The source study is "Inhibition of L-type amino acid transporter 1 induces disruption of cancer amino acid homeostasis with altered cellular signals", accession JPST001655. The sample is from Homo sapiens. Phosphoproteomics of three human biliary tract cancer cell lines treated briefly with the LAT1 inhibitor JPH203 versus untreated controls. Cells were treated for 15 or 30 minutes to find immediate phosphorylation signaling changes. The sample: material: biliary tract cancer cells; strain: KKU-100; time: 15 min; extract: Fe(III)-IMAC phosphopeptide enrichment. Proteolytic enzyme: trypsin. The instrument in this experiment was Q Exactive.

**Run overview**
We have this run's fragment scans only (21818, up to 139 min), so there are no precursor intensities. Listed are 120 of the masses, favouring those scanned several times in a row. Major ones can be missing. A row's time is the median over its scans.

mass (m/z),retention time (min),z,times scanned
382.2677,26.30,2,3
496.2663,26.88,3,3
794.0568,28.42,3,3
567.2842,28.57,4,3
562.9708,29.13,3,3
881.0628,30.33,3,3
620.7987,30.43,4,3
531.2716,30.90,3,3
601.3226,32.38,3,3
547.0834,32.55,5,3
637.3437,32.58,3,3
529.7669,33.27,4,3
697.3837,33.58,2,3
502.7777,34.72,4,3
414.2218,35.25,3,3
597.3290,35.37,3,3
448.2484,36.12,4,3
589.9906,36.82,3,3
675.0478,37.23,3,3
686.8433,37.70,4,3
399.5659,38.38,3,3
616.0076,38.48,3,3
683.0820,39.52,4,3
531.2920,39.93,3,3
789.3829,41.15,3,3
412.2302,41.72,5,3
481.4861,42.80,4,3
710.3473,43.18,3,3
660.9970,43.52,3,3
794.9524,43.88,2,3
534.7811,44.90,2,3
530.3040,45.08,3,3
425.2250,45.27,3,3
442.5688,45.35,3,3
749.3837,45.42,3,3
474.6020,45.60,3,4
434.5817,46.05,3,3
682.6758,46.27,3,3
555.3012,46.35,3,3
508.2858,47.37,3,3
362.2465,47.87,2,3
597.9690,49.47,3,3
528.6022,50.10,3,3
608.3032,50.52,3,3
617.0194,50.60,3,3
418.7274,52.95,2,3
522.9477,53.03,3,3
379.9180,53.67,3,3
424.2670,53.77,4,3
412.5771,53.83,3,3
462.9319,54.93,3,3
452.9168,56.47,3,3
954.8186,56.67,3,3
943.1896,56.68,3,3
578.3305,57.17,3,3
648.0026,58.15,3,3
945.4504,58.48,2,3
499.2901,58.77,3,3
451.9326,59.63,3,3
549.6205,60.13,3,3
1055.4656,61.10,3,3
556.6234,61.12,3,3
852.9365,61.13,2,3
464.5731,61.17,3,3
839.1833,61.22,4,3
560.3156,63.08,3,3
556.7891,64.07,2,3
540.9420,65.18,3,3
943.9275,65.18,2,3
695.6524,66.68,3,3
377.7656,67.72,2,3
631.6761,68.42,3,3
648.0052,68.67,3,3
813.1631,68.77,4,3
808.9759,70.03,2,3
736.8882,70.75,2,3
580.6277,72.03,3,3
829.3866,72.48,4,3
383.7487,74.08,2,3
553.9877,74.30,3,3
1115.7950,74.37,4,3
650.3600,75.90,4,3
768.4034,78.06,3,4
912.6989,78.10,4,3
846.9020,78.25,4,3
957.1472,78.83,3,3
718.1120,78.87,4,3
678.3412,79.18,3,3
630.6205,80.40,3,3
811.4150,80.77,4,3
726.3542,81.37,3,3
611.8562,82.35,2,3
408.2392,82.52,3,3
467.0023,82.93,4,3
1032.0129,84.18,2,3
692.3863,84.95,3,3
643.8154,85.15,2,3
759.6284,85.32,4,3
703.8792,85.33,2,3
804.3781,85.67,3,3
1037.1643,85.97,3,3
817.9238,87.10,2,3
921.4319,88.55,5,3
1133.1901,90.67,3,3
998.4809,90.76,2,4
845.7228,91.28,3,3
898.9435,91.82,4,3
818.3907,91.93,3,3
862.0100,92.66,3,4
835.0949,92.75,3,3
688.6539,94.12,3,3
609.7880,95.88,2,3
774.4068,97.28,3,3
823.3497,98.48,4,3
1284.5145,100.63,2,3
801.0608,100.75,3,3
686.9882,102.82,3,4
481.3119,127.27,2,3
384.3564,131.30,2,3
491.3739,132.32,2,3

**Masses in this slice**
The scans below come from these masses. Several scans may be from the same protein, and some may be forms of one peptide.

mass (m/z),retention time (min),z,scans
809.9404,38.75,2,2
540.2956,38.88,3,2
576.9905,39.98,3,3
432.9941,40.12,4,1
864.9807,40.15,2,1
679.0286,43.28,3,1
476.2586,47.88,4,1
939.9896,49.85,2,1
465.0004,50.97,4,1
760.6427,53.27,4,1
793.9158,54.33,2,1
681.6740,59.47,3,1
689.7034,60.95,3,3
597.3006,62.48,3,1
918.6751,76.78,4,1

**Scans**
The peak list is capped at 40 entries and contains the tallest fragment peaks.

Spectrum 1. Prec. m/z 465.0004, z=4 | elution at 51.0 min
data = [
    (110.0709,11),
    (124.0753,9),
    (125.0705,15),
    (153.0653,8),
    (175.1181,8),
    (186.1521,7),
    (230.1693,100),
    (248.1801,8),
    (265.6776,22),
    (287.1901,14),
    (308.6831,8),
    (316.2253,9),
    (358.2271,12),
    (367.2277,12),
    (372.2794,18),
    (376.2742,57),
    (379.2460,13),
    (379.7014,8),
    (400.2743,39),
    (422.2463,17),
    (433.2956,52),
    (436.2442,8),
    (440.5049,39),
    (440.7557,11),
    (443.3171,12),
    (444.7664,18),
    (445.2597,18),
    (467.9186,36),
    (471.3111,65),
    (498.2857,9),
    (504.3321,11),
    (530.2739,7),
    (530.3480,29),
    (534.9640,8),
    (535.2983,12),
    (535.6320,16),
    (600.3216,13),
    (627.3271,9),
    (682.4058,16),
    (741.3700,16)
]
What each peak is: y1 = 376.2742, y3^2 = 316.2253, b4^2 = 379.7014, b5^2 = 436.2442, b7^2 = 530.2739, y5-H3PO4^2 = 379.2460, y6-H3PO4^2 = 444.7664, b2-NH3 = 498.2857, b3-NH3 = 627.3271, prec-H3PO4^4 = 440.5049, cleaved tag = 230.1693, prec-H3PO4^4 isotope = 440.7557
Plausible peptides:
#1 (+229.16)-ERENLMGS(+79.97)VRK(+229.16) (prob. 0.99)

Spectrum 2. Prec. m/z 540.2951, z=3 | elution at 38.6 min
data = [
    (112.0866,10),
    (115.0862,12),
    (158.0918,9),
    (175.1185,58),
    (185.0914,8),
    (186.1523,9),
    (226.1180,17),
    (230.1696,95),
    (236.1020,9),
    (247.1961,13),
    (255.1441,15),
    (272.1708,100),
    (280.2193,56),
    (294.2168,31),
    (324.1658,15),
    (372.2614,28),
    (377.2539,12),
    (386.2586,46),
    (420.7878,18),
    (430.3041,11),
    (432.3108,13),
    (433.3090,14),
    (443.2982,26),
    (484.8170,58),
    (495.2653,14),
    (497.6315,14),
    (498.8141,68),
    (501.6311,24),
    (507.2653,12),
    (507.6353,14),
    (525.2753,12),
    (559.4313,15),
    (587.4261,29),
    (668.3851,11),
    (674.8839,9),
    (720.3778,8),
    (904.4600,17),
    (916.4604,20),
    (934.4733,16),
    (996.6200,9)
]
What each peak is: y1 = 175.1185, y2 = 272.1708, b1 = 587.4261, b1^2 = 294.2168, b3^2 = 386.2586, b5 = 996.6200, b5^2 = 498.8141, y1-NH3 = 158.0918, y2-NH3 = 255.1441, y5-H3PO4 = 525.2753, y9-H3PO4 = 934.4733, b3-H2O^2 = 377.2539, a1 = 559.4313, prec-H3PO4^3 = 507.6353, internal-PS = 185.0914, internal-PQ = 226.1180, R-NH3 immonium = 112.0866, cleaved tag = 230.1696
Plausible peptides:
#1 (+229.16)-K(+229.16)PSPQPSS(+79.97)PR (prob. 0.90)
#2 (+229.16)-K(+229.16)PSPQPS(+79.97)SPR (prob. 0.10)

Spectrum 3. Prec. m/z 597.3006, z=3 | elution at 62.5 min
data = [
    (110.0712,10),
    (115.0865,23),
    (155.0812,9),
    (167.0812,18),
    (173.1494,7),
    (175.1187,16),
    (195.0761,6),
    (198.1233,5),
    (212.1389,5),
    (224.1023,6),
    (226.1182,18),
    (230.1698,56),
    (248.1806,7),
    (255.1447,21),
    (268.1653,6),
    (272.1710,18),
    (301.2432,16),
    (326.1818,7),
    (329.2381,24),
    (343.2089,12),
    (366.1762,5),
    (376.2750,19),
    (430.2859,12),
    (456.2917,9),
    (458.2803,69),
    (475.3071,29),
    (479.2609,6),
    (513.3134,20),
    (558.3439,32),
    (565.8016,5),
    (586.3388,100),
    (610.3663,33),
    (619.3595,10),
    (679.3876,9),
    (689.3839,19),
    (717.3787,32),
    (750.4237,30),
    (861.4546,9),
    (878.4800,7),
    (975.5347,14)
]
What each peak is: y1 = 175.1187, y2 = 272.1710, y3 = 343.2089, y4 = 456.2917, y5 = 513.3134, y6 = 610.3663, b1 = 329.2381, b2 = 458.2803, b3 = 586.3388, b4 = 717.3787, y2-NH3 = 255.1447, y3-NH3 = 326.1818, y7-H3PO4 = 679.3876, y8-H3PO4 = 750.4237, y9-H3PO4 = 878.4800, y10-H3PO4 = 975.5347, a1 = 301.2432, a2 = 430.2859, a3 = 558.3439, a4 = 689.3839, internal-PG = 155.0812, internal-PQ-CO = 198.1233, internal-PQ = 226.1182, internal-PGL = 268.1653, cleaved tag = 230.1698
Plausible peptides:
#1 (+229.16)-VEQMPQAS(+79.97)PGLAPR (prob. 0.99)

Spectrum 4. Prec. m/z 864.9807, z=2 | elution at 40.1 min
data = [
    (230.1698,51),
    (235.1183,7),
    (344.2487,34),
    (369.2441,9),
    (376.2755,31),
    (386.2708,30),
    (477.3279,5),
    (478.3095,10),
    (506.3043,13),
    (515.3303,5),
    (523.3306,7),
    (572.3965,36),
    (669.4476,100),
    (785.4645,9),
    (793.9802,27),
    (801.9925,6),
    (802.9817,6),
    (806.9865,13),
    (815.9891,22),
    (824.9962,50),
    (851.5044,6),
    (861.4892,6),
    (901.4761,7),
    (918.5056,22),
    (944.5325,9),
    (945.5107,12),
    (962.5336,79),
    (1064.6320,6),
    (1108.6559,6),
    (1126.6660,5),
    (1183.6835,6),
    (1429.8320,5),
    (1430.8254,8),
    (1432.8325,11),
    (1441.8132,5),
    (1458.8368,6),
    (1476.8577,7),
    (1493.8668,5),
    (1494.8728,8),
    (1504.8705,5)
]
What each peak is: y1 = 376.2755, y3 = 572.3965, y4 = 669.4476, b1 = 386.2708, b2 = 523.3306, y9-H3PO4 = 1108.6559, b2-NH3 = 506.3043, b6-H2O = 861.4892, b7-H3PO4 = 962.5336, prec-H3PO4^2 = 815.9891, internal-HP = 235.1183, cleaved tag = 230.1698
Plausible peptides:
#1 (+229.16)-RHPTGTT(+79.97)PPVK(+229.16) (prob. 0.65)
#2 (+229.16)-RHPTGT(+79.97)TPPVK(+229.16) (prob. 0.20)
#3 (+229.16)-RHPT(+79.97)GTTPPVK(+229.16) (prob. 0.15)

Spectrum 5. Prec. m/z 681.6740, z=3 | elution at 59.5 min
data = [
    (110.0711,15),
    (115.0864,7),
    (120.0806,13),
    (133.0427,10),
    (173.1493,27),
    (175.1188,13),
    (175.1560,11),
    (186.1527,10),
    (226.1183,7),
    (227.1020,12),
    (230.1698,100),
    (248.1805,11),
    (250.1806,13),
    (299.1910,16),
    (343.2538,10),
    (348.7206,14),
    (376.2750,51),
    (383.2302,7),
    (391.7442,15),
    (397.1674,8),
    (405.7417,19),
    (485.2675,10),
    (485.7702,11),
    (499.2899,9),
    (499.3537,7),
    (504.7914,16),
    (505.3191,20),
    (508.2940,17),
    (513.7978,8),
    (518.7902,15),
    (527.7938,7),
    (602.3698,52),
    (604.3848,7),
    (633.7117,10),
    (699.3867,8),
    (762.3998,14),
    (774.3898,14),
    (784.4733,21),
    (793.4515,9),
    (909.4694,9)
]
What each peak is: y1 = 376.2750, y2 = 505.3191, y3 = 602.3698, y4 = 762.3998, y5 = 909.4694, b1 = 343.2538, b2 = 499.3537, b2^2 = 250.1806, b4-H3PO4^2 = 348.7206, b5-H3PO4^2 = 405.7417, b7-H3PO4^2 = 518.7902, F immonium = 120.0806, C(cam) immonium = 133.0427, cleaved tag = 230.1698
Plausible peptides:
#1 (+229.16)-LRQS(+79.97)NPEFC(+57.02)PEK(+229.16) (prob. 0.99)

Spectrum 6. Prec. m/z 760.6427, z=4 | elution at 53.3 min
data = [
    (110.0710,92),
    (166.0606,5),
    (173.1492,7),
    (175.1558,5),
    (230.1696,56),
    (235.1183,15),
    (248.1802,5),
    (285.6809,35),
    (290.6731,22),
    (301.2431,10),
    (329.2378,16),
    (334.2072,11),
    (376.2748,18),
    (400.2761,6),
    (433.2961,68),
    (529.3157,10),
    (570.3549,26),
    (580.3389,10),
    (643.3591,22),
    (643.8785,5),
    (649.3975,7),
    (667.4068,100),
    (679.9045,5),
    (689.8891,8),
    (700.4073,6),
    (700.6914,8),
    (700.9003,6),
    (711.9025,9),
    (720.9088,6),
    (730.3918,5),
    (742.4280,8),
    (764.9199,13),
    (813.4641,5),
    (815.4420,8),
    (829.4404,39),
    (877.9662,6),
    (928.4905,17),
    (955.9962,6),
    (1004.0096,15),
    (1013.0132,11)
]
What each peak is: y1 = 376.2748, y2 = 433.2961, y3 = 570.3549, y3^2 = 285.6809, y4 = 667.4068, y4^2 = 334.2072, b1 = 329.2378, b2 = 400.2761, b3 = 529.3157, b4 = 643.3591, b5 = 742.4280, b6 = 813.4641, b7 = 928.4905, b10^2 = 764.9199, b11^2 = 829.4404, b12^2 = 877.9662, y4-H2O = 649.3975, b14-H3PO4^2 = 955.9962, b15-H3PO4^2 = 1013.0132, a1 = 301.2431, internal-PH = 235.1183, internal-K(+229.16)NEE = 730.3918, H immonium = 110.0710, cleaved tag = 230.1696
Plausible peptides:
#1 (+229.16)-VAENVADK(+229.16)NEEPSS(+79.97)NHIPHGK(+229.16) (prob. 0.60)
#2 (+229.16)-VAENVADK(+229.16)NEEPS(+79.97)SNHIPHGK(+229.16) (prob. 0.35)

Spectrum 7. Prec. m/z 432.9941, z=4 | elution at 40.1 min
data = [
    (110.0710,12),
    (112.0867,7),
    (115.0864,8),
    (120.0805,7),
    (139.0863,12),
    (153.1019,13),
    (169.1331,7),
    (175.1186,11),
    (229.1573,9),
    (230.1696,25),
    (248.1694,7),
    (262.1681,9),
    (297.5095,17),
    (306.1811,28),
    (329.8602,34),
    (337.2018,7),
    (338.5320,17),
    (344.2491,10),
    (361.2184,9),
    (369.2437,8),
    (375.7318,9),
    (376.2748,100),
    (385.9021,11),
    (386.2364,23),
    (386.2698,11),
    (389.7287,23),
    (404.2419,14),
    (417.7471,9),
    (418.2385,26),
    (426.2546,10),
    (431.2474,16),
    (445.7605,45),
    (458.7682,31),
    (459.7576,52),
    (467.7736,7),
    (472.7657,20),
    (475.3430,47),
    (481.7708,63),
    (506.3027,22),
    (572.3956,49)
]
What each peak is: y1 = 376.2748, y2 = 475.3430, y3 = 572.3956, b1 = 386.2698, b2^2 = 262.1681, b4^2 = 361.2184, b5^2 = 389.7287, b2-NH3 = 506.3027, b6-H3PO4^2 = 431.2474, b7-H3PO4^2 = 481.7708, H immonium = 110.0710, R-NH3 immonium = 112.0867, cleaved tag = 230.1696
Plausible peptides:
#1 (+229.16)-RHPTGT(+79.97)TPPVK(+229.16) (prob. 0.60)
#2 (+229.16)-RHPTGTT(+79.97)PPVK(+229.16) (prob. 0.40)

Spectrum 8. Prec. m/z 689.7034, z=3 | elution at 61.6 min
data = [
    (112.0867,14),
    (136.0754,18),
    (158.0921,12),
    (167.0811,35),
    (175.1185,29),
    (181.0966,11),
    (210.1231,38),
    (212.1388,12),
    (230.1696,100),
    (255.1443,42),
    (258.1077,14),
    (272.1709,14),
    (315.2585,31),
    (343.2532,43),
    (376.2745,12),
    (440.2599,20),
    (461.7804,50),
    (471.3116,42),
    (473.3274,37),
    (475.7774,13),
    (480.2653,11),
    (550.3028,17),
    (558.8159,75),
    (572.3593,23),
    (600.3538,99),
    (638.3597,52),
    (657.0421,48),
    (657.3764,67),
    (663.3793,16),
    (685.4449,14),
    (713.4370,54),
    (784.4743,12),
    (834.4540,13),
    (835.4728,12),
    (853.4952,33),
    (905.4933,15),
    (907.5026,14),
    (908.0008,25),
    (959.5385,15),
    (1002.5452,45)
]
What each peak is: y1 = 175.1185, y2 = 272.1709, y4 = 440.2599, y6 = 638.3597, y11^2 = 558.8159, b1 = 343.2532, b2 = 471.3116, b3 = 600.3538, b4 = 713.4370, b5 = 784.4743, y1-NH3 = 158.0921, y2-NH3 = 255.1443, y8-NH3 = 834.4540, y9-NH3 = 905.4933, y10-NH3 = 1002.5452, y11-NH3^2 = 550.3028, b6-H3PO4 = 853.4952, a1 = 315.2585, a3 = 572.3593, a4 = 685.4449, prec-H3PO4^3 = 657.0421, internal-QE = 258.1077, R-NH3 immonium = 112.0867, cleaved tag = 230.1696, prec-H3PO4^3 isotope = 657.3764
Plausible peptides:
#1 (+229.16)-LQELAS(+79.97)PPAGRPTPAPR (prob. 0.99)

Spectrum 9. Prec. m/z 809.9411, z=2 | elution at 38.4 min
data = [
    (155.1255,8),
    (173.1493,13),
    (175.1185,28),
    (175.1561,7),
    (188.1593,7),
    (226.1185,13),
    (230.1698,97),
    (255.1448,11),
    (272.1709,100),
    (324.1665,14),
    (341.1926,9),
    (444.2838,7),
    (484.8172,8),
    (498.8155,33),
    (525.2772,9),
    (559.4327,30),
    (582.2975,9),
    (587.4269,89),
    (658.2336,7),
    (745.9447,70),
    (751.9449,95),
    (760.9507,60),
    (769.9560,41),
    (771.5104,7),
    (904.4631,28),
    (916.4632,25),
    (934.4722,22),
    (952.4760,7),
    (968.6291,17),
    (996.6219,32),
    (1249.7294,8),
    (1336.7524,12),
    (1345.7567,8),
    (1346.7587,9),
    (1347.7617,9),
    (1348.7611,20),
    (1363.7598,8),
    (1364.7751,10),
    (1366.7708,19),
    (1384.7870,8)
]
The same neutral mass as scan 2, in a different charge state and at about the same time. Recurring here: that scan's b1, b5, b5^2, y1 and y2.
What each peak is: y1 = 175.1185, y2 = 272.1709, b1 = 587.4269, b3 = 771.5104, b5 = 996.6219, b5^2 = 498.8155, y2-NH3 = 255.1448, y3-H3PO4 = 341.1926, y5-H3PO4 = 525.2772, y9-H3PO4 = 934.4722, b8-H3PO4 = 1249.7294, a1 = 559.4327, a5 = 968.6291, prec-H3PO4^2 = 760.9507, internal-PQ = 226.1185, cleaved tag = 230.1698
Plausible peptides:
#1 (+229.16)-K(+229.16)PSPQPSS(+79.97)PR (prob. 0.98)

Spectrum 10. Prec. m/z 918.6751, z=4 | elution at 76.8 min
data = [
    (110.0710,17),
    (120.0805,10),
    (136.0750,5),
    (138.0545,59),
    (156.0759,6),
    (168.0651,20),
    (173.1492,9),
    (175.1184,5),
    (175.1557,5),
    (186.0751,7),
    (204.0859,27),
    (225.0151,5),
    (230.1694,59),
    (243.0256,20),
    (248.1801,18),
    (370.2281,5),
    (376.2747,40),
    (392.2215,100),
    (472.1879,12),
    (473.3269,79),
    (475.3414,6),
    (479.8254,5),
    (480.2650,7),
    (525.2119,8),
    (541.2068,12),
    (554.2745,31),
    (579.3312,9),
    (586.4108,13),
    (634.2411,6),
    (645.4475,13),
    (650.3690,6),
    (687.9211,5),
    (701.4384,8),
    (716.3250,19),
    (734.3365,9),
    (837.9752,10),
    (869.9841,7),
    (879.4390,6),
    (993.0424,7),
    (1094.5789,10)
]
What each peak is: no assignments
Plausible peptides: unidentified

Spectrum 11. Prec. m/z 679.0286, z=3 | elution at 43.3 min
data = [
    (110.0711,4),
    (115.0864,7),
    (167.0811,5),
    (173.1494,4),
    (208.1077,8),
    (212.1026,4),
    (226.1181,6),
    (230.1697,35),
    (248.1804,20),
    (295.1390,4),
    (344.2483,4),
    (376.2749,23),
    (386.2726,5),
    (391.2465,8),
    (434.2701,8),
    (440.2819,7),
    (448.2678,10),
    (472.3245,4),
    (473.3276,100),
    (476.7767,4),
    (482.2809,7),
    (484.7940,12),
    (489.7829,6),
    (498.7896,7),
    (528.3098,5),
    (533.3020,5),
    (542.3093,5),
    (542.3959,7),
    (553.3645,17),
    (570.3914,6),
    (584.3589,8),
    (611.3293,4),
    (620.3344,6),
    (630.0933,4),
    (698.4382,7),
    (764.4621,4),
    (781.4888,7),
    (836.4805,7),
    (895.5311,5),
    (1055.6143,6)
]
What each peak is: y1 = 376.2749, y2 = 473.3276, y4 = 698.4382, b1 = 386.2726, b3 = 570.3914, b5 = 781.4888, b5^2 = 391.2465, b6 = 895.5311, b6^2 = 448.2678, b7^2 = 498.7896, b8^2 = 542.3093, y3-NH3 = 584.3589, b2-NH3 = 440.2819, b3-NH3 = 553.3645, b5-NH3 = 764.4621, b7-H2O^2 = 489.7829, b8-H2O^2 = 533.3020, b10-H3PO4^2 = 620.3344, a3 = 542.3959, internal-PN = 212.1026, internal-PQ = 226.1181, cleaved tag = 230.1697
Plausible peptides:
#1 (+229.16)-RALPNNTSSS(+79.97)PQPK(+229.16) (prob. 0.50)
#2 (+229.16)-RALPNNTS(+79.97)SSPQPK(+229.16) (prob. 0.25)
#3 (+229.16)-RALPNNTSS(+79.97)SPQPK(+229.16) (prob. 0.15)
#4 (+229.16)-RALPNNT(+79.97)SSSPQPK(+229.16) (prob. 0.10)

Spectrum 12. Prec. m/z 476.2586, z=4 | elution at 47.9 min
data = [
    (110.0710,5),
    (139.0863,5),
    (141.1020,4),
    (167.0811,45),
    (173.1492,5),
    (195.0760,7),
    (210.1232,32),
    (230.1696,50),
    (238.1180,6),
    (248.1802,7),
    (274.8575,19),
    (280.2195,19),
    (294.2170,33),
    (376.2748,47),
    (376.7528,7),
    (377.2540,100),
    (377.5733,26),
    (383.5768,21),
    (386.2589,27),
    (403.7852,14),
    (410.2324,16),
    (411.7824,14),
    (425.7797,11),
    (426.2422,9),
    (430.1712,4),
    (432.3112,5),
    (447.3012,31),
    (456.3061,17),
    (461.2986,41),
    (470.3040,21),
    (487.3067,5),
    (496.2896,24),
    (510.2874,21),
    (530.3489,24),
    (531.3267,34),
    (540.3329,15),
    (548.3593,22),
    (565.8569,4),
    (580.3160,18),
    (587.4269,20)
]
What each peak is: y1 = 376.2748, y3 = 548.3593, b1 = 587.4269, b1^2 = 294.2170, b3^2 = 426.2422, b5^2 = 510.2874, y3-H2O = 530.3489, b3-H3PO4^2 = 377.2540, b4-H3PO4^2 = 425.7797, b5-H3PO4^2 = 461.2986, b7-H3PO4^2 = 580.3160, cleaved tag = 230.1696
Plausible peptides:
#1 (+229.16)-K(+229.16)PS(+79.97)PAAS(+79.97)PATK(+229.16) (prob. 0.98)

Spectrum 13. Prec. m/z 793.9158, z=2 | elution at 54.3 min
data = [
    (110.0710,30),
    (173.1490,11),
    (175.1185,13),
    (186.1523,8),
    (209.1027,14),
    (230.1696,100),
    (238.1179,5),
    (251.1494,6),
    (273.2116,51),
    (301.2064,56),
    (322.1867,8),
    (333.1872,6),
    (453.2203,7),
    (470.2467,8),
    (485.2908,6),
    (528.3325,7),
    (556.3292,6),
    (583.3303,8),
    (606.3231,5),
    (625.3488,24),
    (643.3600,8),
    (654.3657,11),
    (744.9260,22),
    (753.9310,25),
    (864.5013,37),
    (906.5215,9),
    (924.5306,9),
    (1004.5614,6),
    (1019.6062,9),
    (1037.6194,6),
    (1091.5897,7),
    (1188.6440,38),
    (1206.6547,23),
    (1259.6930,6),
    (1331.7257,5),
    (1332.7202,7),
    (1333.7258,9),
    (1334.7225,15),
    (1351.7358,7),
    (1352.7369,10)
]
What each peak is: y1 = 175.1185, y3 = 333.1872, y4 = 470.2467, y5 = 583.3303, y6 = 654.3657, y8 = 864.5013, b1 = 301.2064, b3 = 485.2908, b4 = 556.3292, y4-NH3 = 453.2203, y10-H3PO4 = 1004.5614, y11-H3PO4 = 1091.5897, y12-H3PO4 = 1188.6440, b5-H3PO4 = 625.3488, b8-H3PO4 = 906.5215, b9-H3PO4 = 1019.6062, a1 = 273.2116, a4 = 528.3325, prec-H3PO4^2 = 744.9260, internal-HA = 209.1027, internal-LH = 251.1494, internal-ALH = 322.1867, H immonium = 110.0710, cleaved tag = 230.1696
Plausible peptides:
#1 (+229.16)-APSAS(+79.97)PLALHASR (prob. 0.99)

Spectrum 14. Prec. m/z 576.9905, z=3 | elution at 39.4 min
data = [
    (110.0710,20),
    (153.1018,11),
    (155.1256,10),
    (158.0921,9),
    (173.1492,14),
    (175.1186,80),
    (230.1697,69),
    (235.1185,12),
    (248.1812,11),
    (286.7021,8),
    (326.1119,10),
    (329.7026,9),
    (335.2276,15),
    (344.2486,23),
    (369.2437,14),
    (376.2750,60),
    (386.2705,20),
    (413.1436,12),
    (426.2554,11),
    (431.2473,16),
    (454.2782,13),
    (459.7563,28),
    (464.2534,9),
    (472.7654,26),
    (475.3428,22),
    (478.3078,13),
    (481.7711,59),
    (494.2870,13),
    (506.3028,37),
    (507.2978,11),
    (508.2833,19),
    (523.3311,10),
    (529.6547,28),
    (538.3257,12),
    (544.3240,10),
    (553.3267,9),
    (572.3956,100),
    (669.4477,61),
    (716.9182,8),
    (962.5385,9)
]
What each peak is: y1 = 376.2750, y2 = 475.3428, y3 = 572.3956, y3^2 = 286.7021, y4 = 669.4477, y4^2 = 335.2276, b1 = 386.2705, b2 = 523.3311, b2-NH3 = 506.3028, b6-H3PO4^2 = 431.2473, b7-H3PO4 = 962.5385, b7-H3PO4^2 = 481.7711, internal-HP = 235.1185, H immonium = 110.0710, cleaved tag = 230.1697
Plausible peptides:
#1 (+229.16)-RHPTGT(+79.97)TPPVK(+229.16) (prob. 0.55)
#2 (+229.16)-RHPTGTT(+79.97)PPVK(+229.16) (prob. 0.25)
#3 (+229.16)-RHPT(+79.97)GTTPPVK(+229.16) (prob. 0.20)

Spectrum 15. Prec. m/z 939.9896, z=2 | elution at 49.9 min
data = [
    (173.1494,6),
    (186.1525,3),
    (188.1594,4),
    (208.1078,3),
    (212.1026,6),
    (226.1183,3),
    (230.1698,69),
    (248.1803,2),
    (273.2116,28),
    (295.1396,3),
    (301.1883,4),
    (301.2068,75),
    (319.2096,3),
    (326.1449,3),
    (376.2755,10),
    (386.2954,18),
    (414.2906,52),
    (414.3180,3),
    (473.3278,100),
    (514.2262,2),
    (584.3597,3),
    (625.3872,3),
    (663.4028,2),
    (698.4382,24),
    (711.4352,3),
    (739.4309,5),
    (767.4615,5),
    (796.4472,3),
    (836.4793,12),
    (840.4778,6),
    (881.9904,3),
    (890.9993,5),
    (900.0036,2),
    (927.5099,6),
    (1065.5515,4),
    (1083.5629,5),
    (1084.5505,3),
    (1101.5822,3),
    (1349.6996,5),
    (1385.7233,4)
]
What each peak is: y1 = 376.2755, y2 = 473.3278, y4 = 698.4382, b1 = 301.2068, b2 = 414.2906, b4 = 625.3872, b5 = 739.4309, b6 = 840.4778, b7 = 927.5099, y3-NH3 = 584.3597, y5-H3PO4 = 767.4615, b9-H3PO4 = 1083.5629, a1 = 273.2116, a2 = 386.2954, a5 = 711.4352, prec-H3PO4^2 = 890.9993, internal-PN = 212.1026, internal-PQ = 226.1183, internal-PNN = 326.1449, internal-PNNTS = 514.2262, cleaved tag = 230.1698
Plausible peptides:
#1 (+229.16)-ALPNNTSSS(+79.97)PQPK(+229.16) (prob. 0.95)

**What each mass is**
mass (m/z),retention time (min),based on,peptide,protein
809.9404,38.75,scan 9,(+229.16)-K(+229.16)PSPQPSS(+79.97)PR,CCNK
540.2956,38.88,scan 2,(+229.16)-K(+229.16)PSPQPSS(+79.97)PR (site uncertain),CCNK
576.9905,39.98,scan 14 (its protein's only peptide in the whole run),(+229.16)-RHPTGT(+79.97)TPPVK(+229.16) (site uncertain),SIN3A (rests on one peptide)
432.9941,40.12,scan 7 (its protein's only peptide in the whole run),(+229.16)-RHPTGT(+79.97)TPPVK(+229.16) (site uncertain),SIN3A (rests on one peptide)
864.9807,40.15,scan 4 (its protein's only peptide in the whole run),(+229.16)-RHPTGTT(+79.97)PPVK(+229.16) (site uncertain),SIN3A (rests on one peptide)
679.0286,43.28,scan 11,(+229.16)-RALPNNTSSS(+79.97)PQPK(+229.16) (site uncertain),TP53
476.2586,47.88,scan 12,(+229.16)-K(+229.16)PS(+79.97)PAAS(+79.97)PATK(+229.16),MICALL1
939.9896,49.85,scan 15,(+229.16)-ALPNNTSSS(+79.97)PQPK(+229.16),TP53
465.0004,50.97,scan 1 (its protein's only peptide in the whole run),(+229.16)-ERENLMGS(+79.97)VRK(+229.16),GOSR1 (rests on one peptide)
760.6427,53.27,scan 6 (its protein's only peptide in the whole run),(+229.16)-VAENVADK(+229.16)NEEPSS(+79.97)NHIPHGK(+229.16) (site uncertain),GOLM2 (rests on one peptide)
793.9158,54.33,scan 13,(+229.16)-APSAS(+79.97)PLALHASR,MICALL1
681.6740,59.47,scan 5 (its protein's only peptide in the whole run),(+229.16)-LRQS(+79.97)NPEFC(+57.02)PEK(+229.16),TMEM248 (rests on one peptide)
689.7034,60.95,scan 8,(+229.16)-LQELAS(+79.97)PPAGRPTPAPR,MICALL1
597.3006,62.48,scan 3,(+229.16)-VEQMPQAS(+79.97)PGLAPR,MICALL1
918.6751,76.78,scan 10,unknown,-

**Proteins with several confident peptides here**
- Scans 3, 8, 12 and 13: 4 peptides of MICAL-like protein 1 (MICALL1, Q8N3F8). These scans cover residues 290-306, 482-494, 571-584 and 638-648 of its 863 residues.
- Scans 11 and 15: 2 peptides of Cellular tumor antigen p53 (TP53, P04637). These scans cover residues 306-319 of its 393 residues.